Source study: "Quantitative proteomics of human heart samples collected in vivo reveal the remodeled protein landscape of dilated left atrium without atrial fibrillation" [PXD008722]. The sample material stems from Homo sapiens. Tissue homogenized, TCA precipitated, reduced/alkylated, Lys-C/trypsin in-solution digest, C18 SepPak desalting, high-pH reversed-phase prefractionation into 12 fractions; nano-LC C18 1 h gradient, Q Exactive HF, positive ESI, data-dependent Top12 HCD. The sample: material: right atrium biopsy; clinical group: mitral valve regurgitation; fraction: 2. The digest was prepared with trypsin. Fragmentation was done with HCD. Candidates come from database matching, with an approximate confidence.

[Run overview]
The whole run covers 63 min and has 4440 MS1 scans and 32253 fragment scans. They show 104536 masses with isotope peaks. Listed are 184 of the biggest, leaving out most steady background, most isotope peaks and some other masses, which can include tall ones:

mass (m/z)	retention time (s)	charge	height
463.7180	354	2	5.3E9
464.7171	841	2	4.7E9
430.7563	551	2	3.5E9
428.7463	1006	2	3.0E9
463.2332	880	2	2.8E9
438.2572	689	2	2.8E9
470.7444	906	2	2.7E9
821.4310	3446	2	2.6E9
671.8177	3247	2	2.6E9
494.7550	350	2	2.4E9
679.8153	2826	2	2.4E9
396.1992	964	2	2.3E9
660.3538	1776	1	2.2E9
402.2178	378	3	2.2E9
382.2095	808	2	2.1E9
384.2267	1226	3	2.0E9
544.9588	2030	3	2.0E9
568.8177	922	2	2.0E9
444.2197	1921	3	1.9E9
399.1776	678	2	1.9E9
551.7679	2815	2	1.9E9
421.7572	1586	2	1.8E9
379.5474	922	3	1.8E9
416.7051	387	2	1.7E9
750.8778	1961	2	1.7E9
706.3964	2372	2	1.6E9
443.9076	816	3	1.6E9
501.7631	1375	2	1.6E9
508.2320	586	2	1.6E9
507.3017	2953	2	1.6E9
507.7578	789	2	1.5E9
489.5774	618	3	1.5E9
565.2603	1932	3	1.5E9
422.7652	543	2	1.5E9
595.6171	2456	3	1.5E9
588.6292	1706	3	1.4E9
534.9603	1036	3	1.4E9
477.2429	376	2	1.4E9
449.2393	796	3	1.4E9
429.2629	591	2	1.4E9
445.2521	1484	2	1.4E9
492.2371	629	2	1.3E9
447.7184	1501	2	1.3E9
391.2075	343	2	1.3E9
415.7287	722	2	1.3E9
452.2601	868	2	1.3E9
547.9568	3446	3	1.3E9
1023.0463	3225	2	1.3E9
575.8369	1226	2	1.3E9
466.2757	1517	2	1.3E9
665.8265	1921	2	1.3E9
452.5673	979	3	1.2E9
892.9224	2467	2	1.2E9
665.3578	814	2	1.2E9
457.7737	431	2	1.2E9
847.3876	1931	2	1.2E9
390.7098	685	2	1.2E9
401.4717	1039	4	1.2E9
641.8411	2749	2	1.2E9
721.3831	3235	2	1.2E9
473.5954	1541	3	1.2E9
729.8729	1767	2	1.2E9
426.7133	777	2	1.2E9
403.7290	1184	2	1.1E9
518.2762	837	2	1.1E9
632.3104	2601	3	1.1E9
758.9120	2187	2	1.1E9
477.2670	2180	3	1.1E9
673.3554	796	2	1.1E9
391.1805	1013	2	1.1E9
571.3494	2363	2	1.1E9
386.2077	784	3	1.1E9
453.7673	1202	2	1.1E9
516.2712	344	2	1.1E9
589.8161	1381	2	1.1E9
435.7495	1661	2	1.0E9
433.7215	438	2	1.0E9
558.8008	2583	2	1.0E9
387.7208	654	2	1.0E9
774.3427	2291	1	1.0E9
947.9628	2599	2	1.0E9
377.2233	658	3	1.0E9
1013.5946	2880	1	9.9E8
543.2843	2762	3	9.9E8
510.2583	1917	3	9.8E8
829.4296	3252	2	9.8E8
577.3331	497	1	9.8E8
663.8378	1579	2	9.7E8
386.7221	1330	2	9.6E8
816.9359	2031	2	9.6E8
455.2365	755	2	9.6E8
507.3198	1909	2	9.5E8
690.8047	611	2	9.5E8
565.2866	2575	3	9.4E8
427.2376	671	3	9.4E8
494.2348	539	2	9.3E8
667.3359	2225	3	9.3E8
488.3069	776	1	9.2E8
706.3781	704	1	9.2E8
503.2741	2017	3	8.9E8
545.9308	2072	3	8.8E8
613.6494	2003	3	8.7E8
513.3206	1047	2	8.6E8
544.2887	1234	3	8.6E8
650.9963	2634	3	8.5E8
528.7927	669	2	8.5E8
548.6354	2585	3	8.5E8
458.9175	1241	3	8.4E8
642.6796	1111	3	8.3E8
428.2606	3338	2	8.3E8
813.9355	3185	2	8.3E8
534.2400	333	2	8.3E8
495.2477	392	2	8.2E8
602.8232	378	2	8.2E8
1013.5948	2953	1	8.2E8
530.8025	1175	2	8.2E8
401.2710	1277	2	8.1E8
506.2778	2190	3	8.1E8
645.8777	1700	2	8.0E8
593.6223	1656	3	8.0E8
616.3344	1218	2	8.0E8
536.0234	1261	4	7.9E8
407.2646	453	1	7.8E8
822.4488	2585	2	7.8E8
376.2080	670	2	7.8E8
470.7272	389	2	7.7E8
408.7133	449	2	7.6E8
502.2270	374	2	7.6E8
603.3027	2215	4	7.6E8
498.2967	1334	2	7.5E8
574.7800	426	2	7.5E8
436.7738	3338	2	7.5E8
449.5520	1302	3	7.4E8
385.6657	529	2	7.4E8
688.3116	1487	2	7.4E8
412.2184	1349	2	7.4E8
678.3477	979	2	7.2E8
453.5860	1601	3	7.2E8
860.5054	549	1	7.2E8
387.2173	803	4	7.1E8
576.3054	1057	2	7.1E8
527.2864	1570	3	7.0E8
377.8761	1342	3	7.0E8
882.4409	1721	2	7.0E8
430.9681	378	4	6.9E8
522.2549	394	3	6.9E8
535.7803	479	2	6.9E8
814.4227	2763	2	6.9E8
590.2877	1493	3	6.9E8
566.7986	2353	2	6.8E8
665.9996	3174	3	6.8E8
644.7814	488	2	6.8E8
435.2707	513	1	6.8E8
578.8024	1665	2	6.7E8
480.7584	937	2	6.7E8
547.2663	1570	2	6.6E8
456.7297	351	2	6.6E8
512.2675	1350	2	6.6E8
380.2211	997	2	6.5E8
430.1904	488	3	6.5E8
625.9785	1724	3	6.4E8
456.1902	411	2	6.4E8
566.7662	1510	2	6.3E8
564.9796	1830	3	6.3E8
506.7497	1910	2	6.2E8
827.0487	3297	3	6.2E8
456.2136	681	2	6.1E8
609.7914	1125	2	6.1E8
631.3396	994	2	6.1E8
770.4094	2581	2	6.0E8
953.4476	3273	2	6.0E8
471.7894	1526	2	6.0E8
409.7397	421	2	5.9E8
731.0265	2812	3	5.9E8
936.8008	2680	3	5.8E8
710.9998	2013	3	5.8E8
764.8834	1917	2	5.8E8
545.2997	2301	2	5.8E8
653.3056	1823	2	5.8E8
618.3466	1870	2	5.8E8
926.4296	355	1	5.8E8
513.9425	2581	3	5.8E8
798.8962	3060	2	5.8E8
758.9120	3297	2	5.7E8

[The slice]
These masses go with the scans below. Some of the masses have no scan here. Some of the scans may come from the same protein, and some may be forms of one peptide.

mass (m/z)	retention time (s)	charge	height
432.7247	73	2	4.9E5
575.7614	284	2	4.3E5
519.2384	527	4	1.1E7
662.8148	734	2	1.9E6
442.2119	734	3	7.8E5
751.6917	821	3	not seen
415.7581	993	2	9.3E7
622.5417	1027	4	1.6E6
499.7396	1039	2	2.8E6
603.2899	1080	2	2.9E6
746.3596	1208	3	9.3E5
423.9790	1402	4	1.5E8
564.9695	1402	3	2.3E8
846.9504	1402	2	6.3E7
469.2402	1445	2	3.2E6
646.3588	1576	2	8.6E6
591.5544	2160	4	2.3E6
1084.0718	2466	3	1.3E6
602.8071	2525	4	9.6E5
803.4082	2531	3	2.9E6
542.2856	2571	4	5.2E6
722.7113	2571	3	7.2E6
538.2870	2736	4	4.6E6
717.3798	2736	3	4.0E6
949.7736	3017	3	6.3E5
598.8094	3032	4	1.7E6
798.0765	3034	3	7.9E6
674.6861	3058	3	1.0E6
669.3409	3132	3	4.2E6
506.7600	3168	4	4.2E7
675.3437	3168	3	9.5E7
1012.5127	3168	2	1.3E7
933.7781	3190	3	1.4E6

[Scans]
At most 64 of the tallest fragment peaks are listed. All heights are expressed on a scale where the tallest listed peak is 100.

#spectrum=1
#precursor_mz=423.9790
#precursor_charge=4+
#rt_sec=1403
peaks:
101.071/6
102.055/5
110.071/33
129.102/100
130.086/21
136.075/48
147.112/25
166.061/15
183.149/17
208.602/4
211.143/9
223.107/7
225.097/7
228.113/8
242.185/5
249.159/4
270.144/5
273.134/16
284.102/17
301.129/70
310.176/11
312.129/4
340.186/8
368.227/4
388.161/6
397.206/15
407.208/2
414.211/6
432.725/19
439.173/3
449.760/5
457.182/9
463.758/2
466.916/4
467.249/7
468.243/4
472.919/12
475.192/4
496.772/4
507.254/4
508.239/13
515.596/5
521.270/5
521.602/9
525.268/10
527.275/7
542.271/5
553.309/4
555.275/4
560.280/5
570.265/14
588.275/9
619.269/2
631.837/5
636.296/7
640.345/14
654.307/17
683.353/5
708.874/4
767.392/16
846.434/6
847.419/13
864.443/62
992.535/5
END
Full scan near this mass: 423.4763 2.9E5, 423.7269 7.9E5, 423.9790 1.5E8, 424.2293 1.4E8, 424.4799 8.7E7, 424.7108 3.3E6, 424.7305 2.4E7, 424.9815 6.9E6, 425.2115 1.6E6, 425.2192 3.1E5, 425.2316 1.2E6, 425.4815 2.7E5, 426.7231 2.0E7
Match: IYHSSIKPLEQSYK (confident, 99%)
Protein: Sarcalumenin (SRL, Q86TD4)
Ion assignments:
- imm Q, 101.071
- imm E, 102.055
- imm H, 110.071
- y1-H2O, 129.102
- y1-NH3, 130.086
- imm Y, 136.075
- y1, 147.112
- int PL-CO, 183.149
- int PL, 211.143
- int HS, 225.097
- int IK, 242.185
- a2, 249.159
- int YH-CO, 273.134
- int YH, 301.129
- y2, 310.176
- int HSS, 312.129
- int PLE, 340.186
- int YHS, 388.161
- y3, 397.206
- b3, 414.211
- y7^2+, 432.725
- b8^2+, 463.758
- int PLEQ, 468.243
- y12^3+, 472.919
- int YHSS, 475.192
- y8^2+, 496.772
- y4-H2O, 507.254
- y4-NH3, 508.239
- y4, 525.268
- y13^3+, 527.275
- y9^2+, 553.309
- int PLEQS, 555.275
- a5, 560.280
- b5-H2O, 570.265
- b5, 588.275
- y11-NH3^2+, 631.837
- y5-H2O, 636.296
- y11^2+, 640.345
- y5, 654.307
- b6-H2O, 683.353
- y12^2+, 708.874
- y6, 767.392
- y7-H2O, 846.434
- y7-NH3, 847.419
- y7, 864.443
- y8, 992.535

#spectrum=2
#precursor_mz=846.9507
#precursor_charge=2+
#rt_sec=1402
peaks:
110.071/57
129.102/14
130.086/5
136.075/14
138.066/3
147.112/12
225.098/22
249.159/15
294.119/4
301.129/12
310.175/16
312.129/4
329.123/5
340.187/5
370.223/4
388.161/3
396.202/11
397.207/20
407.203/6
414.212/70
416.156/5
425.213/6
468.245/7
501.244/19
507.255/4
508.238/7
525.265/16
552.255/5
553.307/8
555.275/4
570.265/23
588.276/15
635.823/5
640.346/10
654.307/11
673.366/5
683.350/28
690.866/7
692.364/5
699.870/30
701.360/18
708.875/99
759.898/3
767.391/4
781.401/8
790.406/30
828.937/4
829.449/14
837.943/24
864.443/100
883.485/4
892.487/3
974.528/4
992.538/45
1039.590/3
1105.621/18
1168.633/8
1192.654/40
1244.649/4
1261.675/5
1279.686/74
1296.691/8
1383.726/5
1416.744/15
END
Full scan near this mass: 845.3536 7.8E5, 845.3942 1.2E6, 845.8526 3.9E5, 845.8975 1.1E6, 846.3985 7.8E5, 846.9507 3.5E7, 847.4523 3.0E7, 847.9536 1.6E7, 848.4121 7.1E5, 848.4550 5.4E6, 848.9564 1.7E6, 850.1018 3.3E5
The same neutral mass as scan 1, in a different charge state and at about the same time. The peaks in common include scan 1's y3, y4, y5, y6, y7, y8, y11^2+ and y12^2+.
Match: IYHSSIKPLEQSYK (confident, 99%)
Protein: Sarcalumenin (SRL, Q86TD4)
Ion assignments:
- imm H, 110.071
- y1-H2O, 129.102
- y1-NH3, 130.086
- imm Y, 136.075
- y1, 147.112
- int HS, 225.098
- a2, 249.159
- int HSS-H2O, 294.119
- int YH, 301.129
- y2, 310.175
- int HSS, 312.129
- int PLE, 340.187
- int YHS, 388.161
- b3-H2O, 396.202
- y3, 397.207
- b3, 414.212
- int HSSI, 425.213
- int PLEQ, 468.245
- b4, 501.244
- y4-H2O, 507.255
- y4-NH3, 508.238
- y4, 525.265
- int PLEQS, 555.275
- b5-H2O, 570.265
- b5, 588.276
- y11^2+, 640.346
- y5, 654.307
- a6, 673.366
- b6-H2O, 683.350
- b12^2+, 692.364
- y12-H2O^2+, 699.870
- b6, 701.360
- y12^2+, 708.875
- y6, 767.391
- y13-H2O^2+, 781.401
- y13^2+, 790.406
- b7, 829.449
- precursor-H2O^2+, 837.943
- y7, 864.443
- y8-H2O, 974.528
- y8, 992.538
- b9, 1039.590
- y9, 1105.621
- b10, 1168.633
- y10, 1192.654
- y11-H2O, 1261.675
- y11, 1279.686
- b11, 1296.691
- b12, 1383.726
- y12, 1416.744

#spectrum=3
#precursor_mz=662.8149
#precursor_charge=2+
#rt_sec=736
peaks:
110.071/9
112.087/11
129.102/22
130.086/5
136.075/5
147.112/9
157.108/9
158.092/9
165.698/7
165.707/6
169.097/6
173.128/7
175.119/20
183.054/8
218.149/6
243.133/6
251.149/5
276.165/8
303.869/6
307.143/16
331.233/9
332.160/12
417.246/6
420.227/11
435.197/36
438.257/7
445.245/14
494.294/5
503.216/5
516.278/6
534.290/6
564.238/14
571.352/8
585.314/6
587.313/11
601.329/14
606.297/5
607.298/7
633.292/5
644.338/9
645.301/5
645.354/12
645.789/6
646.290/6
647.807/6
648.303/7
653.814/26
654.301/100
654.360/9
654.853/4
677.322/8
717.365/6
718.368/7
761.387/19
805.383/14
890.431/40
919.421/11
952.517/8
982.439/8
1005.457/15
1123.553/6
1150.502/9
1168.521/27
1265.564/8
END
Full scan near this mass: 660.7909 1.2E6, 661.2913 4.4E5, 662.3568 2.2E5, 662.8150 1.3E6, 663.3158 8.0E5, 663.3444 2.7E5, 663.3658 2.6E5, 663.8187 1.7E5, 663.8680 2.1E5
Match: RYDELQNSSGR (confident, 99%)
Protein: Protein furry homolog (FRY, Q5TBA9)
Ion assignments:
- imm R-NH3, 112.087
- imm Y, 136.075
- y1-H2O, 157.108
- y1-NH3, 158.092
- y1, 175.119
- int EL, 243.133
- b3, 435.197
- y5-NH3, 503.216
- b4, 564.238
- y6, 648.303
- precursor-H2O^2+, 653.814
- precursor-NH3^2+, 654.301
- b5, 677.322
- y7, 761.387
- b6, 805.383
- y8, 890.431
- b7, 919.421
- y9, 1005.457
- b10, 1150.502
- y10, 1168.521

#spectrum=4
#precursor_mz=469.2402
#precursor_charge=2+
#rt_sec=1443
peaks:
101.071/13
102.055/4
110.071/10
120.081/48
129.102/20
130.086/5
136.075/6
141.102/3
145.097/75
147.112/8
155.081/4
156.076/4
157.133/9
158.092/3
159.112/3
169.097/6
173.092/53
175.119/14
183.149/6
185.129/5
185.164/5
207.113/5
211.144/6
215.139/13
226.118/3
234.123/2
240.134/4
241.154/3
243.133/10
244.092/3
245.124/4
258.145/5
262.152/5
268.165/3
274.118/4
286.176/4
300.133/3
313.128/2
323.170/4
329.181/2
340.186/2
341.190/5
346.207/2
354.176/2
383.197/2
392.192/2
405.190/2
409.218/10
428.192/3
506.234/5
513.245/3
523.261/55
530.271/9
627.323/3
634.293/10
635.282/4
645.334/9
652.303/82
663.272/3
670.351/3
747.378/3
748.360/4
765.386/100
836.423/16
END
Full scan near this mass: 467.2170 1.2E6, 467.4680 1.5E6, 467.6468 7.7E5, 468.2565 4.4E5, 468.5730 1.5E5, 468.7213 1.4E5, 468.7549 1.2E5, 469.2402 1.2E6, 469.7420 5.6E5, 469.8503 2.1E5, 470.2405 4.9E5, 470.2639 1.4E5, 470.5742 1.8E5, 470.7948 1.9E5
Match: TALENFSR (confident, 99%)
Protein: Leucine-rich repeat-containing protein 14B (LRRC14B, A6NHZ5)
Ion assignments:
- imm E, 102.055
- imm F, 120.081
- a2, 145.097
- b2-H2O, 155.081
- int AL-CO, 157.133
- y1-NH3, 158.092
- b2, 173.092
- y1, 175.119
- int AL, 185.129
- int LE-CO, 215.139
- int LE, 243.133
- int EN, 244.092
- y2-NH3, 245.124
- y2, 262.152
- b3-H2O, 268.165
- b3, 286.176
- y6^2+, 383.197
- y3-NH3, 392.192
- y3, 409.218
- y4-NH3, 506.234
- y4, 523.261
- y5-H2O, 634.293
- y5-NH3, 635.282
- y5, 652.303
- y6-H2O, 747.378
- y6-NH3, 748.360
- y6, 765.386
- y7, 836.423

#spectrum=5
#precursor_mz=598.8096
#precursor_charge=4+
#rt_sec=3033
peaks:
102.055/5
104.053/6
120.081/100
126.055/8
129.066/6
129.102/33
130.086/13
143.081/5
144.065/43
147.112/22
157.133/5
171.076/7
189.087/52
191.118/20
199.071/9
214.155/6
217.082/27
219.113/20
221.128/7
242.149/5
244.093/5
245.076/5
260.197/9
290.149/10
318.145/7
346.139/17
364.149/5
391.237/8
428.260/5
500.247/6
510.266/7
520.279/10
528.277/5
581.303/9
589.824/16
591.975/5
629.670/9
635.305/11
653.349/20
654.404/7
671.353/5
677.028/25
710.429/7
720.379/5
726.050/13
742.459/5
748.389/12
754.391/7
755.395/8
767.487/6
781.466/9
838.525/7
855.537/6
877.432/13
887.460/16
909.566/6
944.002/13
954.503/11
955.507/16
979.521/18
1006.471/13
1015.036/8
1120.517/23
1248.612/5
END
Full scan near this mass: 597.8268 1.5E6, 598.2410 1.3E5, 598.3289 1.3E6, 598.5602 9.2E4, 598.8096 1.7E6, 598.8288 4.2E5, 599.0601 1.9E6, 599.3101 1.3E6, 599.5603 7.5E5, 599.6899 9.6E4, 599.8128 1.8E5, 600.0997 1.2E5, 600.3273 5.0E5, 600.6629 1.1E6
Match: DTFAALGRVNVKNEEIDEMIK (confident, 99%)
Protein: Myosin regulatory light chain 2, ventricular/cardiac muscle isoform (MYL2, P10916)
Ion assignments:
- imm E, 102.055
- imm M, 104.053
- imm F, 120.081
- y1-H2O, 129.102
- y1-NH3, 130.086
- int AA, 143.081
- y1, 147.112
- a2, 189.087
- int FA-CO, 191.118
- b2-H2O, 199.071
- b2, 217.082
- int FA, 219.113
- int ALG, 242.149
- int NE, 244.093
- int DE, 245.076
- y2, 260.197
- int FAA, 290.149
- b3-H2O, 346.139
- b3, 364.149
- y3, 391.237
- y4, 520.279
- y15^3+, 591.975
- y16^3+, 629.670
- y5, 635.305
- y17^3+, 653.349
- y18^3+, 677.028
- y19^3+, 726.050
- y6, 748.389
- y7, 877.432
- y15^2+, 887.460
- y16^2+, 944.002
- y17^2+, 979.521
- y8, 1006.471
- y18^2+, 1015.036
- y9, 1120.517
- y10, 1248.612

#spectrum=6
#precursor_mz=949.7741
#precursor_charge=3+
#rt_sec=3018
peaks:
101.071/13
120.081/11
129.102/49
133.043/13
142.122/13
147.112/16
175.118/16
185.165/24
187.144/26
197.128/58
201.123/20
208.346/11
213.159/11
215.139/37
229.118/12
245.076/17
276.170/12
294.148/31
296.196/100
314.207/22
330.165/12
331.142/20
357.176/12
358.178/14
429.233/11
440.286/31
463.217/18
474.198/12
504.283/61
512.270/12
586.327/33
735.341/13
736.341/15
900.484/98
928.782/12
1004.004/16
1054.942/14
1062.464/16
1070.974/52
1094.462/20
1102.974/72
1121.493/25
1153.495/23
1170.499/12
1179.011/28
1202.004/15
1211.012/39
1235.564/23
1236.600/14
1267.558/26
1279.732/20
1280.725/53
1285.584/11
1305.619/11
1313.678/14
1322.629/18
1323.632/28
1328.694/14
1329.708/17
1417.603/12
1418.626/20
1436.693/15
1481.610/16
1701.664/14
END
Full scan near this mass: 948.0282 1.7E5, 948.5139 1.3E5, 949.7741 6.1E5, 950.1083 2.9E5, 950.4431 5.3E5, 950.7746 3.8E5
Match: LTVIDTPGFGDHINNENC[+57.0215]W[+31.9898]QPIM[+15.9949]K (doubtful, 35%); something unlisted (leaning, 65%)
Protein: Septin-9 (SEPTIN9, Q9UHD8), if the peptide is right
Ion assignments:
- imm Q, 101.071
- imm F, 120.081
- y1-H2O, 129.102
- imm C(cam), 133.043
- y1, 147.112
- a2, 187.144
- b2-H2O, 197.128
- b2, 215.139
- y2, 294.148
- b3-H2O, 296.196
- b3, 314.207
- int IDT, 330.165
- int PIM[+15.9949], 358.178
- int TVID, 429.233
- y4-CH4SO, 440.286
- int PGFGD, 474.198
- y4, 504.283
- y18-CH4SO^2+, 1070.974
- y18-NH3^2+, 1094.462
- y18^2+, 1102.974
- y19-CH4SO^2+, 1121.493
- y19^2+, 1153.495
- y20-CH4SO^2+, 1179.011
- y20-H2O^2+, 1202.004
- y20^2+, 1211.012
- y21^2+, 1267.558
- y11-CH4SO, 1417.603
- y11, 1481.610

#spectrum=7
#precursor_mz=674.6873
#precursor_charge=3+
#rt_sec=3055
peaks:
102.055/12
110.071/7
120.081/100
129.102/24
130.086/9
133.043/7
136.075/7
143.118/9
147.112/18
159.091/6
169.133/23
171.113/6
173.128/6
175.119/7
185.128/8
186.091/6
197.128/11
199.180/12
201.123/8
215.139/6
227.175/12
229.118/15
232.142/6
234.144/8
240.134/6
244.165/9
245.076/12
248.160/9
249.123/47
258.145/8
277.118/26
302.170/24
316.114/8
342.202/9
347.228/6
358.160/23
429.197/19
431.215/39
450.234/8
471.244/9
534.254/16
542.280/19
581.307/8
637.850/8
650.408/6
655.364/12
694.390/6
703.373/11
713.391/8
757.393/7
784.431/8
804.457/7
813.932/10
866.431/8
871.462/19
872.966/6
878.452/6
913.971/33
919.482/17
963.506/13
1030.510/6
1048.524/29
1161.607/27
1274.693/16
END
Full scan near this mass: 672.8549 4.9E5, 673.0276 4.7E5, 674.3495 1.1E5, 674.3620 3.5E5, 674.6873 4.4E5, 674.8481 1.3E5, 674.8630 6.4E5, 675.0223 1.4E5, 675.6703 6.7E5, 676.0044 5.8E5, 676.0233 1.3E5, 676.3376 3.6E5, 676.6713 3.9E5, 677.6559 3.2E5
Match: FEEDLLLLEDQNSKLSK with an M+1 precursor (confident, 99%)
Protein: Myosin-14 (MYH14, Q7Z406)
Ion assignments:
- imm E, 102.055
- imm F, 120.081
- y1-H2O, 129.102
- y1-NH3, 130.086
- y1, 147.112
- y2, 234.144
- a2, 249.123
- b2, 277.118
- int DLL, 342.202
- y3, 347.228
- int EDL, 358.160
- int EDLL, 471.244
- y10^2+, 581.307
- y11^2+, 637.850
- y12^2+, 694.390
- y7, 804.457
- y15^2+, 872.966
- y8, 919.482
- y9-H2O, 1030.510
- y9, 1048.524
- y10, 1161.607
- y11, 1274.693

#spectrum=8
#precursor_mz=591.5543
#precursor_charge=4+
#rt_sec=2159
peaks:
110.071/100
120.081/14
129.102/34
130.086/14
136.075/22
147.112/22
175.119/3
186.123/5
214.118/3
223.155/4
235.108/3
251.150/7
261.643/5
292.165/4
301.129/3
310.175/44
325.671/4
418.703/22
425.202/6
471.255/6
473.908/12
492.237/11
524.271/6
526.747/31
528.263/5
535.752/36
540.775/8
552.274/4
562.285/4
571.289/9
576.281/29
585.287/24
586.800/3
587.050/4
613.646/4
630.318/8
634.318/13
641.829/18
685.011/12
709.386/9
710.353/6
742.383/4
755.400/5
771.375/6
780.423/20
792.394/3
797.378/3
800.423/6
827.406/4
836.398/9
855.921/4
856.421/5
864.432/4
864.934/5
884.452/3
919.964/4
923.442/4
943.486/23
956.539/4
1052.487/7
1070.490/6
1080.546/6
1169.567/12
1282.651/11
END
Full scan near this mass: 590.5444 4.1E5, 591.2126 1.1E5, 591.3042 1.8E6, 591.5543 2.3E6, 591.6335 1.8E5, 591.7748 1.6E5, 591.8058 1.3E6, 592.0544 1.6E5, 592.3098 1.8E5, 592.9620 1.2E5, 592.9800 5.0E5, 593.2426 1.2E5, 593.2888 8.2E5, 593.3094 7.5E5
Match: HLRDQADFSVLHYAGKVDYK with an M+1 precursor (confident, 99%)
Protein: Myosin-14 (MYH14, Q7Z406)
Ion assignments:
- imm H, 110.071
- imm F, 120.081
- y1-H2O, 129.102
- y1-NH3, 130.086
- imm Y, 136.075
- y1, 147.112
- int GK, 186.123
- a2, 223.155
- int FS, 235.108
- b2, 251.150
- b4^2+, 261.643
- y2-H2O, 292.165
- int HY, 301.129
- y2, 310.175
- b5^2+, 325.671
- b7^2+, 418.703
- y3, 425.202
- b12^3+, 473.908
- b8^2+, 492.237
- y4, 524.271
- b9-H2O^2+, 526.747
- b13^3+, 528.263
- b9^2+, 535.752
- y9^2+, 540.775
- b10-H2O^2+, 576.281
- b10^2+, 585.287
- precursor-H2O^4+, 586.800
- precursor-NH3^4+, 587.050
- b16^3+, 613.646
- b11^2+, 641.829
- b18^3+, 685.011
- y6, 709.386
- b12^2+, 710.353
- y19^3+, 742.383
- y7, 780.423
- b14^2+, 827.406
- b7, 836.398
- b15^2+, 855.921
- b15^2+ isotope, 856.421
- b16^2+, 919.964
- y8, 943.486
- b9-H2O, 1052.487
- b9, 1070.490
- y9, 1080.546
- b10, 1169.567
- b11, 1282.651

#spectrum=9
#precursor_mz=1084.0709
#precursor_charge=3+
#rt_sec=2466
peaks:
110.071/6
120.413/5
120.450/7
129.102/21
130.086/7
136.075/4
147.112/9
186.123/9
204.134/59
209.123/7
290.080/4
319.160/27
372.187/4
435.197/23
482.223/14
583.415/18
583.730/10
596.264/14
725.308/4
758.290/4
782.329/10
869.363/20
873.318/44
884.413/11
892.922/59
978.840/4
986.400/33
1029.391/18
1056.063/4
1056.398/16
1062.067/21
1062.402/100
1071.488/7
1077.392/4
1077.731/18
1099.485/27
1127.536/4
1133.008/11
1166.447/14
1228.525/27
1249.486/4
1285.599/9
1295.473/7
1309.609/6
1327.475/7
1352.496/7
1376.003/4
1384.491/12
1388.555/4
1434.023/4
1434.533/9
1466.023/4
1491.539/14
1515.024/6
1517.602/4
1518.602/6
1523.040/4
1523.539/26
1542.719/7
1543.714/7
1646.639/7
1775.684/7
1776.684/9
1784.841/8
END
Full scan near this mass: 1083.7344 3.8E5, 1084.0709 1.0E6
Match: RYDYC[+57.0215]DILEC[+57.0215]EEEC[+57.0215]M[+15.9949]HC[+57.0215]SGENYDGK with an M+2 precursor (confident, 99%)
Protein: Plasminogen (PLG, P00747)
Ion assignments:
- imm H, 110.071
- y1-H2O, 129.102
- y1-NH3, 130.086
- imm Y, 136.075
- y1, 147.112
- y2-H2O, 186.123
- y2, 204.134
- int EC[+57.0215], 290.080
- y3, 319.160
- b3, 435.197
- y4, 482.223
- y10^2+, 583.730
- y5, 596.264
- y6, 725.308
- b5, 758.290
- y7, 782.329
- y8, 869.363
- b6, 873.318
- b7, 986.400
- y9, 1029.391
- precursor-CH4SO^3+, 1062.067
- precursor-CH4SO^3+ isotope, 1062.402
- a8, 1071.488
- precursor-H2O^3+, 1077.392
- precursor-NH3^3+, 1077.731
- b8, 1099.485
- y10, 1166.447
- b9, 1228.525
- y11-CH4SO, 1249.486
- y11-H2O, 1295.473
- b10, 1388.555
- b11, 1517.602
- b11 isotope, 1518.602
- b23^2+, 1523.040
- b23^2+ isotope, 1523.539
- b12, 1646.639
- b13, 1775.684
- b13 isotope, 1776.684

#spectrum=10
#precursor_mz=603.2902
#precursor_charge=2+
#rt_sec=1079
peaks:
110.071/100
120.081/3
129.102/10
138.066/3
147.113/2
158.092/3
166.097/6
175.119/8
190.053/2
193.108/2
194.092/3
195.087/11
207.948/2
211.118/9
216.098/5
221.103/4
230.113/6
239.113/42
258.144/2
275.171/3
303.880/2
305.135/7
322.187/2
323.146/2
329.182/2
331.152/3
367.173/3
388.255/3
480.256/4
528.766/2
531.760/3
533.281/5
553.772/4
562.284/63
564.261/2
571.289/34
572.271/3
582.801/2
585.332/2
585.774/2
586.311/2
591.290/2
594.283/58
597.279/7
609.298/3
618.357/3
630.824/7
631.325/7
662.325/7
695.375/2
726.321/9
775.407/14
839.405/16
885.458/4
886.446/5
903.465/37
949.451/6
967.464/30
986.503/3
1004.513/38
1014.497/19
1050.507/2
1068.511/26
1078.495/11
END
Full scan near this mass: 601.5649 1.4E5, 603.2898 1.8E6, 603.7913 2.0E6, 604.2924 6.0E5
Match: HTQLEQM[+15.9949]FR (confident, 99%)
Protein: Ribosome maturation protein SBDS (SBDS, Q9Y3A5)
Ion assignments:
- imm H, 110.071
- imm F, 120.081
- y1-NH3, 158.092
- y1, 175.119
- a2, 211.118
- b2-H2O, 221.103
- int TQ, 230.113
- b2, 239.113
- y2, 322.187
- b3, 367.173
- b4, 480.256
- y4-CH4SO, 533.281
- precursor-CH4SO^2+, 571.289
- b5-H2O, 591.290
- precursor-H2O^2+, 594.283
- y4, 597.279
- b5, 609.298
- y5-CH4SO, 662.325
- y5, 726.321
- y6-CH4SO, 775.407
- y6, 839.405
- y7-CH4SO, 903.465
- y7-H2O, 949.451
- y7, 967.464
- y8-CH4SO, 1004.513
- y8-H2O, 1050.507
- y8, 1068.511

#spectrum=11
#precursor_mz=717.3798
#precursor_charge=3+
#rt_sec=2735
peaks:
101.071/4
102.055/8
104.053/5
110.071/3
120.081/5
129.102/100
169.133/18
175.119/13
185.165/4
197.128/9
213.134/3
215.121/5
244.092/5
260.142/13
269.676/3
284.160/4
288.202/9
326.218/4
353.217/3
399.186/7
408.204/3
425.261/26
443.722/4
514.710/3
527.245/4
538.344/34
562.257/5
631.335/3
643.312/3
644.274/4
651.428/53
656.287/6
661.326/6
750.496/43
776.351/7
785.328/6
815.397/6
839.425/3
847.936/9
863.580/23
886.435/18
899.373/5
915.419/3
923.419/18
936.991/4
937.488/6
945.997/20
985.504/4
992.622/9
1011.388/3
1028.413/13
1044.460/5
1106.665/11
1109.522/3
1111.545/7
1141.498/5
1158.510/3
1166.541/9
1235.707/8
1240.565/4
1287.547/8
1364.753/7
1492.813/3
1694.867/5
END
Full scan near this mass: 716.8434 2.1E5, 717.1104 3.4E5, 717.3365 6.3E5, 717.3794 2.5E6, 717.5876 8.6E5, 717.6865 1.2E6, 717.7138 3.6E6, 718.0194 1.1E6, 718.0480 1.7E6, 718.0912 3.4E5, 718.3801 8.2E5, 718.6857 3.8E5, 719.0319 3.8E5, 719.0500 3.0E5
Match: MKPVSDQEENELVILHLR (confident, 98%)
Protein: TBC1 domain family member 4 (TBC1D4, O60343)
Ion assignments:
- imm Q, 101.071
- imm E, 102.055
- imm M, 104.053
- imm H, 110.071
- int PV-CO, 169.133
- y1, 175.119
- int PV, 197.128
- y3^2+, 213.134
- int DQ, 244.092
- b2, 260.142
- y4^2+, 269.676
- int PVS, 284.160
- y2, 288.202
- y5^2+, 326.218
- int PVSD, 399.186
- y3, 425.261
- int PVSDQ, 527.245
- y4, 538.344
- b11^2+, 644.274
- y5, 651.428
- int PVSDQE, 656.287
- y6, 750.496
- y14-NH3^2+, 839.425
- y14^2+, 847.936
- y7, 863.580
- b8, 915.419
- y16-H2O^2+, 936.991
- y16-NH3^2+, 937.488
- y16^2+, 945.997
- y8, 992.622
- b9, 1044.460
- y9, 1106.665
- b10, 1158.510
- y10, 1235.707
- b11, 1287.547
- y11, 1364.753
- y12, 1492.813
- y14, 1694.867
Further peaks fit a co-eluting peptide: RGTGGVDTAAVGSVFDVSNADR (3+), giving y5 562.257, b7 643.312, y6 661.326, y7 776.351, b9 815.397, b10 886.435, y8 923.419, b11 985.504, y10 1109.522, y11 1166.541

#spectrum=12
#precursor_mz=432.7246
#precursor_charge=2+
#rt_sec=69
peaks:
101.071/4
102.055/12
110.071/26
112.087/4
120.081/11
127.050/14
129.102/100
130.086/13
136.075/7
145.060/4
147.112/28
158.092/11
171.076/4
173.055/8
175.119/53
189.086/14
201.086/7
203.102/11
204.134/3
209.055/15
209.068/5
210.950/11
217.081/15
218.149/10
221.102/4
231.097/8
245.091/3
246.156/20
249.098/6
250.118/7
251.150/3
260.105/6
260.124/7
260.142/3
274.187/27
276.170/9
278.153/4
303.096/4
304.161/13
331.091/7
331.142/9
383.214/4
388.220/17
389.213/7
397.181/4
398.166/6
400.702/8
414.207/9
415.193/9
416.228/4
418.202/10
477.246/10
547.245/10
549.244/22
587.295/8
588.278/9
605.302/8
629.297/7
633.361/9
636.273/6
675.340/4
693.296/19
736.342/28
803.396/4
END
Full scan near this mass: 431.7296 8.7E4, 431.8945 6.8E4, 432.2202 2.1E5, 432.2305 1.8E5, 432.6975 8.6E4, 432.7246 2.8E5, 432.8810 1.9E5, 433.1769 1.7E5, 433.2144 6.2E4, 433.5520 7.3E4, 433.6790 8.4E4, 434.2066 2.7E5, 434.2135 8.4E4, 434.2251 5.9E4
Match: KMQAQMK (fairly confident, 90%)
Protein: Myosin-14 (MYH14, Q7Z406)
Ion assignments:
- imm Q, 101.071
- y1-H2O, 129.102
- y1-NH3, 130.086
- y1, 147.112
- b2, 260.142
- y2, 278.153
- y4, 477.246
- b5, 587.295
- y5-NH3, 588.278
- y5, 605.302
- y6, 736.342
Further peaks fit a co-eluting peptide: NEHLQKENER (3+), giving y1 175.119, y2 304.161, y3 418.202, y4 547.245, y5 675.340, y6 803.396

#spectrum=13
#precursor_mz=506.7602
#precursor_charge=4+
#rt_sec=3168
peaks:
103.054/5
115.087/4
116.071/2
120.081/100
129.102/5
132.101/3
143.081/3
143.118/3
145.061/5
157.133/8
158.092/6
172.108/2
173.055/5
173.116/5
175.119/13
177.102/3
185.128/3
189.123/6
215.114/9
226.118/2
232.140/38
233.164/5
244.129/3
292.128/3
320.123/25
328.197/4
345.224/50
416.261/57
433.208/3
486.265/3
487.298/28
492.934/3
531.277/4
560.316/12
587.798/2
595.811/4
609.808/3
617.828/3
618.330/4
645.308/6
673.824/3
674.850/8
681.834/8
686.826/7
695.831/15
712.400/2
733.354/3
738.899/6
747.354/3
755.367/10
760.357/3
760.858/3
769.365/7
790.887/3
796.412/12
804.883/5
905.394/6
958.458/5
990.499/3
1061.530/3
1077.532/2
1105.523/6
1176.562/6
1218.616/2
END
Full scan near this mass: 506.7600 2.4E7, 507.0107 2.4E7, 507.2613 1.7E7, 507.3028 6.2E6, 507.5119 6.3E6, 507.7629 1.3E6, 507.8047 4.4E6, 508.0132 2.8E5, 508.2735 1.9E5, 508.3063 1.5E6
Match: DGFIDKNDLRDTFAALGR (confident, 99%)
Protein: Myosin regulatory light chain 2, ventricular/cardiac muscle isoform (MYL2, P10916)
Ion assignments:
- int AA-CO, 115.087
- imm F, 120.081
- int AA, 143.081
- a2, 145.061
- int AL-CO, 157.133
- y1-NH3, 158.092
- b2, 173.055
- y3^2+, 173.116
- y1, 175.119
- int AL, 185.128
- y2-NH3, 215.114
- y2, 232.140
- int DK, 244.129
- a3, 292.128
- b3, 320.123
- y3-NH3, 328.197
- y3, 345.224
- y4, 416.261
- b4, 433.208
- int LRDT, 486.265
- y5, 487.298
- y13^3+, 492.934
- y14^3+, 531.277
- y10^2+, 560.316
- b10^2+, 587.798
- y11^2+, 617.828
- y11^2+ isotope, 618.330
- b11^2+, 645.308
- y12^2+, 674.850
- b12-H2O^2+, 686.826
- b12^2+, 695.831
- y13^2+, 738.899
- b13-H2O^2+, 760.357
- b13-NH3^2+, 760.858
- b13^2+, 769.365
- y14^2+, 796.412
- b14^2+, 804.883
- b8, 905.394

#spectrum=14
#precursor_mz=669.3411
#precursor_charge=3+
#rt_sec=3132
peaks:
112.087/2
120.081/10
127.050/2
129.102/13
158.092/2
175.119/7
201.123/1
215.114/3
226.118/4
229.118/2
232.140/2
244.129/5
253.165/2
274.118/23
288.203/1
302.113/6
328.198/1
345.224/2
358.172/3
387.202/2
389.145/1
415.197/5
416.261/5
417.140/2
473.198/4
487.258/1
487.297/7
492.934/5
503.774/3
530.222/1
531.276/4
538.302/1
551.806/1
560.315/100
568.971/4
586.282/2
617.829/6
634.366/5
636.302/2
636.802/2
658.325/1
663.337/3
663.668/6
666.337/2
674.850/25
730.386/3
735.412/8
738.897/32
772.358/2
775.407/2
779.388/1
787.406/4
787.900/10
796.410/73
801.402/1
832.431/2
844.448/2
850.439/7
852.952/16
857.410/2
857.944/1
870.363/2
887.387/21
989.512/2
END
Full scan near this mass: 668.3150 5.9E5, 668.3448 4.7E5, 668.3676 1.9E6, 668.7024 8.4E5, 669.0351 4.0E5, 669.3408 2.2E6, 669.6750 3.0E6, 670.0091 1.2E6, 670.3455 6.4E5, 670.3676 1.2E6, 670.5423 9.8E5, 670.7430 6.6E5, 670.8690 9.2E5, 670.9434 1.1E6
Relative to scan 13, this peptide measures about 18.01 Da lighter. Recurring here: that scan's y3, y4, y5, y10^2+, y11^2+, y12^2+, y13^2+ and y14^2+. Moved by the same mass, divided by the ion's charge: that scan's b3 to 302.113, b4 to 415.197, b8 to 887.387, b11^2+ to 636.302.
Match: D[-18.0106]GFIDKNDLRDTFAALGR (fairly confident, 85%); something unlisted (doubtful, 15%)
Protein: Myosin regulatory light chain 2, ventricular/cardiac muscle isoform (MYL2, P10916)
Ion assignments:
- imm R-NH3, 112.087
- imm F, 120.081
- a2, 127.050
- y1-NH3, 158.092
- y1, 175.119
- int ID-CO, 201.123
- y2-NH3, 215.114
- int ID, 229.118
- y2, 232.140
- int DK, 244.129
- a3, 274.118
- b3, 302.113
- y3-NH3, 328.198
- y3, 345.224
- int DKN, 358.172
- a4, 387.202
- b4, 415.197
- y4, 416.261
- int DKND, 473.198
- y5, 487.297
- y9^2+, 503.774
- b5, 530.222
- y10-NH3^2+, 551.806
- y10^2+, 560.315
- y15^3+, 568.971
- y11^2+, 617.829
- y6, 634.366
- b11^2+, 636.302
- b11^2+ isotope, 636.802
- precursor-H2O^3+, 663.337
- precursor-NH3^3+, 663.668
- y12-NH3^2+, 666.337
- y12^2+, 674.850
- y13-NH3^2+, 730.386
- y7, 735.412
- y13^2+, 738.897
- b7, 772.358
- y14-H2O^2+, 787.406
- y14-NH3^2+, 787.900
- y14^2+, 796.410
- y8-H2O, 832.431
- y8, 850.439
- y15^2+, 852.952
- b8-NH3, 870.363
- b8, 887.387
- y9-NH3, 989.512

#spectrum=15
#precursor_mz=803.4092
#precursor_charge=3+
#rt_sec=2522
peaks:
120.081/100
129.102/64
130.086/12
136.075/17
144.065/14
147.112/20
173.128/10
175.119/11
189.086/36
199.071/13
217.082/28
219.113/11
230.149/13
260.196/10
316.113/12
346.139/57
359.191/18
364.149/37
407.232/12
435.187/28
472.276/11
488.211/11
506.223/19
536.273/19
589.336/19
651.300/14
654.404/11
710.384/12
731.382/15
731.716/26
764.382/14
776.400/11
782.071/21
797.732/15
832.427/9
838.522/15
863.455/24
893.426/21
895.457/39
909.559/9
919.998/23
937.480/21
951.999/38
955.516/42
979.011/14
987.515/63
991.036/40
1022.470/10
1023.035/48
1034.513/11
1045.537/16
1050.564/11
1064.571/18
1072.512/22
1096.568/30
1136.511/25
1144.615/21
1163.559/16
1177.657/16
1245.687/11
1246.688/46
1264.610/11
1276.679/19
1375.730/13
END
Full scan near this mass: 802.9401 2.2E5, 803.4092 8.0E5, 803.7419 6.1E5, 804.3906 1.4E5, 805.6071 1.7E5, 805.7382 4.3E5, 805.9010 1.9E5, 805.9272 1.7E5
Compared with scan 5, this peptide measures about 16.00 Da heavier. The peaks in common include that scan's b2, b3, y1 and y2. Shifted by that mass: that scan's y3 to 407.232, y4 to 536.273, y5 to 651.300, y6 to 764.382, y7 to 893.426.
Match: DTFAALGRVNVKNEEIDEM[+15.9949]IK (confident, 99%)
Protein: Myosin regulatory light chain 2, ventricular/cardiac muscle isoform (MYL2, P10916)
Ion assignments:
- imm F, 120.081
- y1-H2O, 129.102
- y1-NH3, 130.086
- y1, 147.112
- a2, 189.086
- b2-H2O, 199.071
- b2, 217.082
- int FA, 219.113
- y2, 260.196
- b3-H2O, 346.139
- b3, 364.149
- y3, 407.232
- b4, 435.187
- y4-CH4SO, 472.276
- b5-H2O, 488.211
- b5, 506.223
- y4, 536.273
- y5, 651.300
- y19^3+, 731.382
- y19^3+ isotope, 731.716
- y6, 764.382
- precursor-CH4SO^3+, 782.071
- precursor-NH3^3+, 797.732
- b8, 832.427
- y15-CH4SO^2+, 863.455
- y7, 893.426
- y15^2+, 895.457
- y16-CH4SO^2+, 919.998
- y16^2+, 951.999
- y17-CH4SO^2+, 955.516
- y17-NH3^2+, 979.011
- y17^2+, 987.515
- y18-CH4SO^2+, 991.036
- y8, 1022.470
- y18^2+, 1023.035
- b10, 1045.537
- y19-CH4SO^2+, 1064.571
- y9-CH4SO, 1072.512
- y19^2+, 1096.568
- y9, 1136.511
- b11, 1144.615
- y10, 1264.610

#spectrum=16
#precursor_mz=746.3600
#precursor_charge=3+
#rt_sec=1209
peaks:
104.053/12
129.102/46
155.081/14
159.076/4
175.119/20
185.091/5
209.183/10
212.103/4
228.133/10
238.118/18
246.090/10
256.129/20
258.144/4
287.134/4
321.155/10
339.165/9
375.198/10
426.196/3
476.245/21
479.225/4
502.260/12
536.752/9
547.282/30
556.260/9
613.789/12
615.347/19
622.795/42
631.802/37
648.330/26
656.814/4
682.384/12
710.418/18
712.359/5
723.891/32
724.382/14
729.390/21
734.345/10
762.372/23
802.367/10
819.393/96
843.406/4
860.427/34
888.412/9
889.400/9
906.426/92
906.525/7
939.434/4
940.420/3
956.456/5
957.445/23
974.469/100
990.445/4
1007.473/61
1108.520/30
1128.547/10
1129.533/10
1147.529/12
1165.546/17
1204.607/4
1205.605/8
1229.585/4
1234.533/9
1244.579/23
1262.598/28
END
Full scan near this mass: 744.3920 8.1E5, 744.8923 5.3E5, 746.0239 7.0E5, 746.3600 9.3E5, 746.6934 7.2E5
Match: KSTGQLNMNPGTTSGNTATAER with an M+1 precursor (confident, 99%)
Protein: Protein furry homolog (FRY, Q5TBA9)
Ion assignments:
- imm M, 104.053
- int PG, 155.081
- int TG, 159.076
- y1, 175.119
- int NP, 212.103
- int LN, 228.133
- int PGT-H2O, 238.118
- int NM, 246.090
- int PGT, 256.129
- y2-NH3, 287.134
- y3, 375.198
- y4, 476.245
- b9-NH3^2+, 479.225
- b5, 502.260
- y5, 547.282
- b11-NH3^2+, 556.260
- b6, 615.347
- y13-H2O^2+, 622.795
- y13^2+, 631.802
- y6, 648.330
- b13-H2O^2+, 656.814
- b7-NH3, 712.359
- b7, 729.390
- y7, 762.372
- y8-NH3, 802.367
- y8, 819.393
- b8-NH3, 843.406
- b8, 860.427
- y9-H2O, 888.412
- y9-NH3, 889.400
- y9, 906.426
- b9-H2O, 956.456
- b9-NH3, 957.445
- b9, 974.469
- y10-NH3, 990.445
- y10, 1007.473
- y11, 1108.520
- b11, 1128.547
- y12-H2O, 1147.529
- y12, 1165.546
- b12, 1229.585
- y13-H2O, 1244.579
- y13, 1262.598

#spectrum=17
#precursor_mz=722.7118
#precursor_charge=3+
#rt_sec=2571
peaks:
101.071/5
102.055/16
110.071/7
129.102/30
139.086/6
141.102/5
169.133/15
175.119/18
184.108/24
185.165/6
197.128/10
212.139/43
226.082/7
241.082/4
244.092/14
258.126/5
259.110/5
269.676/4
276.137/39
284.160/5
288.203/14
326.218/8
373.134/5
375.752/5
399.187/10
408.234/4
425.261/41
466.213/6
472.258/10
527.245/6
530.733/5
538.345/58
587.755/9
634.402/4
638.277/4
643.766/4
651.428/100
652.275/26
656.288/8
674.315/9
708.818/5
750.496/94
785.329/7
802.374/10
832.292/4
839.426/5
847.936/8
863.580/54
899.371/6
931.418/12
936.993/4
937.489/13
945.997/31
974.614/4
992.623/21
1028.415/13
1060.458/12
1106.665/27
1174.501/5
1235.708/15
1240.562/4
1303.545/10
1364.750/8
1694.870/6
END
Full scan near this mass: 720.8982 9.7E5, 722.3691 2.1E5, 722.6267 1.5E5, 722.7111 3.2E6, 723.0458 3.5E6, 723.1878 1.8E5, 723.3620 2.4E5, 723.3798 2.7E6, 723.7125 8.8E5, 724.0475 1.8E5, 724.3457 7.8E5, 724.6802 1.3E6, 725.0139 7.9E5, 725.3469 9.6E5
Relative to scan 11, the neutral mass is about 16.00 Da heavier. The peaks in common include scan 11's y7, y8, y9, y10, y11, y14, y14^2+ and y16^2+. Moved by the same mass: that scan's b2 to 276.137, b8 to 931.418, b9 to 1060.458, b10 to 1174.501, b11 to 1303.545.
Match: M[+15.9949]KPVSDQEENELVILHLR (fairly confident, 95%)
Protein: TBC1 domain family member 4 (TBC1D4, O60343)
Ion assignments:
- imm Q, 101.071
- imm E, 102.055
- imm H, 110.071
- int PV-CO, 169.133
- y1, 175.119
- int PV, 197.128
- b2-CH4SO, 212.139
- int DQ, 244.092
- b2-H2O, 258.126
- b2-NH3, 259.110
- y4^2+, 269.676
- b2, 276.137
- int PVS, 284.160
- y2, 288.203
- y5^2+, 326.218
- int DQE, 373.134
- y6^2+, 375.752
- int PVSD, 399.187
- y3-NH3, 408.234
- y3, 425.261
- b8^2+, 466.213
- b4, 472.258
- int PVSDQ, 527.245
- b9^2+, 530.733
- y4, 538.345
- b10^2+, 587.755
- y5-NH3, 634.402
- b11-NH3^2+, 643.766
- y5, 651.428
- b11^2+, 652.275
- int PVSDQE, 656.288
- b6, 674.315
- b12^2+, 708.818
- y6, 750.496
- b7, 802.374
- y14-NH3^2+, 839.426
- y14^2+, 847.936
- y7, 863.580
- b8, 931.418
- y16-H2O^2+, 936.993
- y16-NH3^2+, 937.489
- y16^2+, 945.997
- y8-H2O, 974.614
- y8, 992.623
- b9, 1060.458
- y9, 1106.665
- b10, 1174.501
- y10, 1235.708
- b11, 1303.545
- y11, 1364.750
- y14, 1694.870

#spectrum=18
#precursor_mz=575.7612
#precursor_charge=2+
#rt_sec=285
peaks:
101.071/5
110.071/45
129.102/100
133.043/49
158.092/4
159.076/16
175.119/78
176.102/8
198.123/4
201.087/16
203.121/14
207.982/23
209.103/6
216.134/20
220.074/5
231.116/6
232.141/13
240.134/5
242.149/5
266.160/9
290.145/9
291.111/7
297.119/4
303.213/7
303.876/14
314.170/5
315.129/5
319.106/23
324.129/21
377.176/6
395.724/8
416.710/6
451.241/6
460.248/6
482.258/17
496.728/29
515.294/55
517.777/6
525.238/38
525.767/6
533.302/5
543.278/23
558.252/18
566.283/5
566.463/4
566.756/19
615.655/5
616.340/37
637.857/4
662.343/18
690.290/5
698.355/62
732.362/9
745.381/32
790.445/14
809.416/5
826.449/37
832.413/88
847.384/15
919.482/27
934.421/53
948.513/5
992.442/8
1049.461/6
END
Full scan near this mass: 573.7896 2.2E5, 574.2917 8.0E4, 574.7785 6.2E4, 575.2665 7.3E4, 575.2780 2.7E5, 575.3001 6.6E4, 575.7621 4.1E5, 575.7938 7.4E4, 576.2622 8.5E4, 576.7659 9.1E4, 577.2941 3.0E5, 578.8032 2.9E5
Match: TGC[+57.0215]SETPKN[+0.9840]R (confident, 99%)
Protein: Sarcalumenin (SRL, Q86TD4)
Ion assignments:
- imm C(cam), 133.043
- y1-NH3, 158.092
- b2, 159.076
- y1, 175.119
- y2, 290.145
- a3, 291.111
- b3, 319.106
- y7^2+, 416.710
- y8^2+, 496.728
- y4, 515.294
- y9^2+, 525.238
- precursor-H2O^2+, 566.756
- y5, 616.340
- y6, 745.381
- y7, 832.413
- y8, 992.442
- y9, 1049.461

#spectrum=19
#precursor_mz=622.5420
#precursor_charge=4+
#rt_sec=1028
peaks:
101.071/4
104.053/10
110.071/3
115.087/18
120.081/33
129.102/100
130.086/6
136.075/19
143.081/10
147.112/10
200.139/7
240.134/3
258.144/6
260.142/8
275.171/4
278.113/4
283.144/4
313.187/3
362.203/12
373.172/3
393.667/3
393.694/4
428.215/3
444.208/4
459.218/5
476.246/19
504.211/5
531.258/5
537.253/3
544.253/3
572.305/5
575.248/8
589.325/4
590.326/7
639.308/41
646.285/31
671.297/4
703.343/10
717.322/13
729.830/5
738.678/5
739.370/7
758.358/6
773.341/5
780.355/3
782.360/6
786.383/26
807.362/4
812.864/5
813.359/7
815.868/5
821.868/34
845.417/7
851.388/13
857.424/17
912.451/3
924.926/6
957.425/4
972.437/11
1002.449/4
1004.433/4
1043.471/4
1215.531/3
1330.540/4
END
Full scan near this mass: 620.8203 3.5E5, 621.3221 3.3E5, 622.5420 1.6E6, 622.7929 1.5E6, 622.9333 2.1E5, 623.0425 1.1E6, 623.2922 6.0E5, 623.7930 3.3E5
Match: AAMKEDAKPSKDNEDAFYNSQK (confident, 99%)
Protein: TBC1 domain family member 4 (TBC1D4, O60343)
Ion assignments:
- imm Q, 101.071
- imm M, 104.053
- a2, 115.087
- imm F, 120.081
- y1-H2O, 129.102
- y1-NH3, 130.086
- imm Y, 136.075
- b2, 143.081
- y1, 147.112
- int AK, 200.139
- y2-NH3, 258.144
- int MK, 260.142
- y2, 275.171
- int YN, 278.113
- int KPS, 313.187
- y3, 362.203
- int KED, 373.172
- y6^2+, 393.694
- int PSKD, 428.215
- int KEDA, 444.208
- y4-NH3, 459.218
- y4, 476.246
- int MKED, 504.211
- b5, 531.258
- b15^3+, 544.253
- y5, 639.308
- b6, 646.285
- int PSKDNE, 671.297
- b7, 717.322
- y12^2+, 729.830
- y19^3+, 738.678
- b14^2+, 758.358
- y13^2+, 773.341
- y20^3+, 782.360
- y6, 786.383
- b15-NH3^2+, 807.362
- y14-H2O^2+, 812.864
- y14-NH3^2+, 813.359
- b15^2+, 815.868
- y14^2+, 821.868
- b8, 845.417
- b16^2+, 851.388
- b17^2+, 924.926
- y8, 972.437
- y18^2+, 1043.471
- y10, 1215.531
- y11, 1330.540

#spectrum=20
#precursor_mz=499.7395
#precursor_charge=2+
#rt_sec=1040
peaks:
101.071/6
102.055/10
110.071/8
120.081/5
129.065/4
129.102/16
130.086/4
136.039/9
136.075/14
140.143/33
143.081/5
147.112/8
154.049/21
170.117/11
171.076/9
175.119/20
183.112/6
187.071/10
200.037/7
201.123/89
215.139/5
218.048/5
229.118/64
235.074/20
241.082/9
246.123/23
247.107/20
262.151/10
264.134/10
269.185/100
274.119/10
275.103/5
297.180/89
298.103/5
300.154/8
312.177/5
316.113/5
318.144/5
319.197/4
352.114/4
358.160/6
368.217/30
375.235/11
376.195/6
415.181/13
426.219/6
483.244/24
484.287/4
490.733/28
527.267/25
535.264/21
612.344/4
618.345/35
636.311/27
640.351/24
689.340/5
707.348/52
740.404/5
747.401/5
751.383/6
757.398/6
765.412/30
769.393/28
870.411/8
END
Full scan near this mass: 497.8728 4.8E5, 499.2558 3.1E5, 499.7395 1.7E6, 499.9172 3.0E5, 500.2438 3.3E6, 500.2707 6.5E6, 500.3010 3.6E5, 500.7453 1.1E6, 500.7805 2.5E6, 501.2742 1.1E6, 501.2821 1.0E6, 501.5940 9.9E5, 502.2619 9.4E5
Match: QYATC[+57.0215]LSR (confident, 99%)
Protein: Vitamin K-dependent gamma-carboxylase (GGCX, P38435)
Ion assignments:
- a1, 101.071
- imm Y, 136.075
- y1, 175.119
- y2, 262.151
- a2, 264.134
- b2-H2O, 274.119
- b2-NH3, 275.103
- y3, 375.235
- precursor-H2O^2+, 490.733
- y4, 535.264
- y5, 636.311
- y6-H2O, 689.340
- y6, 707.348
- y7, 870.411

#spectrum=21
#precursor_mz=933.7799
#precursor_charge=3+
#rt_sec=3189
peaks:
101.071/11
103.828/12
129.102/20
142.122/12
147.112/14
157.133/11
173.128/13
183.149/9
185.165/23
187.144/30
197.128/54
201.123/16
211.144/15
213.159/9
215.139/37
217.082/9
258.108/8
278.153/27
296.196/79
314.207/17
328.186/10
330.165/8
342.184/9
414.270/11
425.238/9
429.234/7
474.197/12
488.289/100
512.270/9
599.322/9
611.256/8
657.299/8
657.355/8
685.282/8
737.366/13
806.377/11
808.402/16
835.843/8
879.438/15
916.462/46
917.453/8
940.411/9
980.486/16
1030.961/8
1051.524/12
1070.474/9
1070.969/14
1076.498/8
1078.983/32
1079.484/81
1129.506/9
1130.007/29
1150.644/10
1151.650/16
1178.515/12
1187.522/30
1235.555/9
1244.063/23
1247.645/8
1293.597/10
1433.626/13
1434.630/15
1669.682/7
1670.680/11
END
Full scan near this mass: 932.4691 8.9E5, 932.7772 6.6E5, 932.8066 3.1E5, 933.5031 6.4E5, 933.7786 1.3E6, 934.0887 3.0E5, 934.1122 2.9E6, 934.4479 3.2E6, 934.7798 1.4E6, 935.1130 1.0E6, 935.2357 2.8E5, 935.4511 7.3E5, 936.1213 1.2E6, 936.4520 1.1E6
Match: LTVIDTPGFGDHINNENC[+57.0215]WQPIMK (fairly confident, 90%)
Protein: Septin-9 (SEPTIN9, Q9UHD8)
Ion assignments:
- imm Q, 101.071
- y1-H2O, 129.102
- y1, 147.112
- int TV-CO, 173.128
- int PI-CO, 183.149
- int VI-CO, 185.165
- a2, 187.144
- b2-H2O, 197.128
- int TV, 201.123
- int PI, 211.144
- int VI, 213.159
- b2, 215.139
- int DT, 217.082
- y2, 278.153
- b3-H2O, 296.196
- b3, 314.207
- int VID, 328.186
- int IDT, 330.165
- int PIM, 342.184
- int TVID, 429.234
- int PGFGD, 474.197
- y4, 488.289
- y5-NH3, 599.322
- int PGFGDH, 611.256
- y18-NH3^2+, 1070.474
- y18-NH3^2+ isotope, 1070.969
- y8, 1076.498
- y18^2+, 1078.983
- y18^2+ isotope, 1079.484
- y19^2+, 1129.506
- y20-NH3^2+, 1178.515
- y9-H2O, 1187.522
- y11, 1433.626
- y11 isotope, 1434.630

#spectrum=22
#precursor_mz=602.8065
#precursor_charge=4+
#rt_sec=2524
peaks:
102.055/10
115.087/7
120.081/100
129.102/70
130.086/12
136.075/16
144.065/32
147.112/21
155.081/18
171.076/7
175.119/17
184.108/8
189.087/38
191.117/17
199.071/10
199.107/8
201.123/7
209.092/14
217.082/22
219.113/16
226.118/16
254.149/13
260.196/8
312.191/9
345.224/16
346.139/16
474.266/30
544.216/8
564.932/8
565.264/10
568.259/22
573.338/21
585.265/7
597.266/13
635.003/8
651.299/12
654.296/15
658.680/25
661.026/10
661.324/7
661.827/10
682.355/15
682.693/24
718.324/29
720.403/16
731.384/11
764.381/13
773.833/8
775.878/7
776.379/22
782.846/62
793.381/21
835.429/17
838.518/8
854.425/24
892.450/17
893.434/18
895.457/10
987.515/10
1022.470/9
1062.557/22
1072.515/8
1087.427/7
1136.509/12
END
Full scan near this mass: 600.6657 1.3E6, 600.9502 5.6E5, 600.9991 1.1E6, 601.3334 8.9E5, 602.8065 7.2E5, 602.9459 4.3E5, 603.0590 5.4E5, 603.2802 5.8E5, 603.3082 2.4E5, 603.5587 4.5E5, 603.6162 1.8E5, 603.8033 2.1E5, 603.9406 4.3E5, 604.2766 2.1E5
Same neutral mass as scan 15, at another charge and at about the same time. Shared peaks include scan 15's y5, y6, y7, y8, y9, y15^2+, y17^2+ and y19^3+.
Match: DTFAALGRVNVKNEEIDEM[+15.9949]IK (confident, 99%)
Protein: Myosin regulatory light chain 2, ventricular/cardiac muscle isoform (MYL2, P10916)
Ion assignments:
- imm E, 102.055
- imm F, 120.081
- y1-H2O, 129.102
- y1-NH3, 130.086
- y1, 147.112
- a2, 189.087
- b2-H2O, 199.071
- b2, 217.082
- y2, 260.196
- b3-H2O, 346.139
- y16^3+, 635.003
- y5, 651.299
- y17^3+, 658.680
- y19^3+, 731.384
- y6, 764.381
- y7, 893.434
- y15^2+, 895.457
- y17^2+, 987.515
- y8, 1022.470
- y9-CH4SO, 1072.515
- y9, 1136.509

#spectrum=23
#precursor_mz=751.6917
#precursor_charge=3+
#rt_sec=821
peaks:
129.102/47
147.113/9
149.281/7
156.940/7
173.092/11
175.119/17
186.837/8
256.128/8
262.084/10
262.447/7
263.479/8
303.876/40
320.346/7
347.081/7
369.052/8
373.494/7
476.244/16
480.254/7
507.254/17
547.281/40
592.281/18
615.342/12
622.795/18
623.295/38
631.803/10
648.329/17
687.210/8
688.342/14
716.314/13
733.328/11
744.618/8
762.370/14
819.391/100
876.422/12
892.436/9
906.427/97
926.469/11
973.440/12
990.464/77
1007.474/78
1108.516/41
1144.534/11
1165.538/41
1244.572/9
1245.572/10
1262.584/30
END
Match: KSTGQLNM[+15.9949]NPGTTSGNTATAER with an M+1 precursor (confident, 99%)
Protein: Protein furry homolog (FRY, Q5TBA9)
Ion assignments:
- int TA, 173.092
- y1, 175.119
- int PGT, 256.128
- int NM[+15.9949], 262.084
- y4, 476.244
- y5, 547.281
- b6, 615.342
- y13-H2O^2+, 622.795
- b12^2+, 623.295
- y13^2+, 631.803
- y6, 648.329
- y7, 762.370
- y8, 819.391
- b8, 876.422
- y9, 906.427
- b9-CH4SO, 926.469
- b9-NH3, 973.440
- b9, 990.464
- y10, 1007.474
- y11, 1108.516
- b11, 1144.534
- y12, 1165.538
- y13-H2O, 1244.572
- b12, 1245.572
- y13, 1262.584

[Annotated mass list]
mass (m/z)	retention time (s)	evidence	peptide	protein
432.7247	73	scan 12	KMQAQMK	MYH14
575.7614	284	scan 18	TGC[+57.0215]SETPKN[+0.9840]R	SRL
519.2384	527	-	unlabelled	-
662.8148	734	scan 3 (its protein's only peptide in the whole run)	RYDELQNSSGR	FRY (rests on one peptide)
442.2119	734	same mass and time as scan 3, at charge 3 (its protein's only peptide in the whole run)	RYDELQNSSGR	FRY (rests on one peptide)
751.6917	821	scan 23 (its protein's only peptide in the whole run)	KSTGQLNM[+15.9949]NPGTTSGNTATAER with an M+1 precursor	FRY (rests on one peptide)
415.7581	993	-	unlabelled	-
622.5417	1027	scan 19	AAMKEDAKPSKDNEDAFYNSQK	TBC1D4
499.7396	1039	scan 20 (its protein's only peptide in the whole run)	QYATC[+57.0215]LSR	GGCX (rests on one peptide)
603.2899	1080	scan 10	HTQLEQM[+15.9949]FR	SBDS
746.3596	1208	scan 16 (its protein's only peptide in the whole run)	KSTGQLNMNPGTTSGNTATAER with an M+1 precursor	FRY (rests on one peptide)
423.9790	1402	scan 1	IYHSSIKPLEQSYK	SRL
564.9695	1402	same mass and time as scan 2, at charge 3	IYHSSIKPLEQSYK	SRL
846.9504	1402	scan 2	IYHSSIKPLEQSYK	SRL
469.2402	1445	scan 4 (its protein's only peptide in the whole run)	TALENFSR	LRRC14B (rests on one peptide)
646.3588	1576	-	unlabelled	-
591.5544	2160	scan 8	HLRDQADFSVLHYAGKVDYK with an M+1 precursor	MYH14
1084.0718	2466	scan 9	RYDYC[+57.0215]DILEC[+57.0215]EEEC[+57.0215]M[+15.9949]HC[+57.0215]SGENYDGK with an M+2 precursor	PLG
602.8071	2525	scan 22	DTFAALGRVNVKNEEIDEM[+15.9949]IK	MYL2
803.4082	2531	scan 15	DTFAALGRVNVKNEEIDEM[+15.9949]IK	MYL2
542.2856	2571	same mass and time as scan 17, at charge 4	M[+15.9949]KPVSDQEENELVILHLR	TBC1D4
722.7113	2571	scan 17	M[+15.9949]KPVSDQEENELVILHLR	TBC1D4
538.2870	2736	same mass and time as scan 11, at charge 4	MKPVSDQEENELVILHLR	TBC1D4
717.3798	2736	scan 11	MKPVSDQEENELVILHLR	TBC1D4
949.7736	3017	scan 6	LTVIDTPGFGDHINNENC[+57.0215]W[+31.9898]QPIM[+15.9949]K (only a guess)	SEPTIN9, if the peptide is right
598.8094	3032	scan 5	DTFAALGRVNVKNEEIDEMIK	MYL2
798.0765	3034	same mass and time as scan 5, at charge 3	DTFAALGRVNVKNEEIDEMIK	MYL2
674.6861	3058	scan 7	FEEDLLLLEDQNSKLSK with an M+1 precursor	MYH14
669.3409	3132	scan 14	D[-18.0106]GFIDKNDLRDTFAALGR	MYL2
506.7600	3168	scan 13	DGFIDKNDLRDTFAALGR	MYL2
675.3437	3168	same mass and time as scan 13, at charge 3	DGFIDKNDLRDTFAALGR	MYL2
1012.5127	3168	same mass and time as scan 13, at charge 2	DGFIDKNDLRDTFAALGR	MYL2
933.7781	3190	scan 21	LTVIDTPGFGDHINNENC[+57.0215]WQPIMK	SEPTIN9

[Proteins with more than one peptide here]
- Scans 1, 2 and 18: 2 peptides of Sarcalumenin (SRL, Q86TD4). These scans cover residues 63-76 and 460-469 of its 473 residues.
- Scans 3, 16 and 23: 2 peptides of Protein furry homolog (FRY, Q5TBA9). These scans cover residues 1954-1975 and 2343-2353 of its 3013 residues.
- Scans 5, 13, 14, 15 and 22: 2 peptides of Myosin regulatory light chain 2, ventricular/cardiac muscle isoform (MYL2, P10916). These scans cover residues 41-71 of its 166 residues.
- Scans 7, 8 and 12: 3 peptides of Myosin-14 (MYH14, Q7Z406). These scans cover residues 587-606, 1000-1016 and 1666-1672 of its 1995 residues.
- Scans 11, 17 and 19: 2 peptides of TBC1 domain family member 4 (TBC1D4, O60343). These scans cover residues 180-201 and 502-519 of its 1298 residues.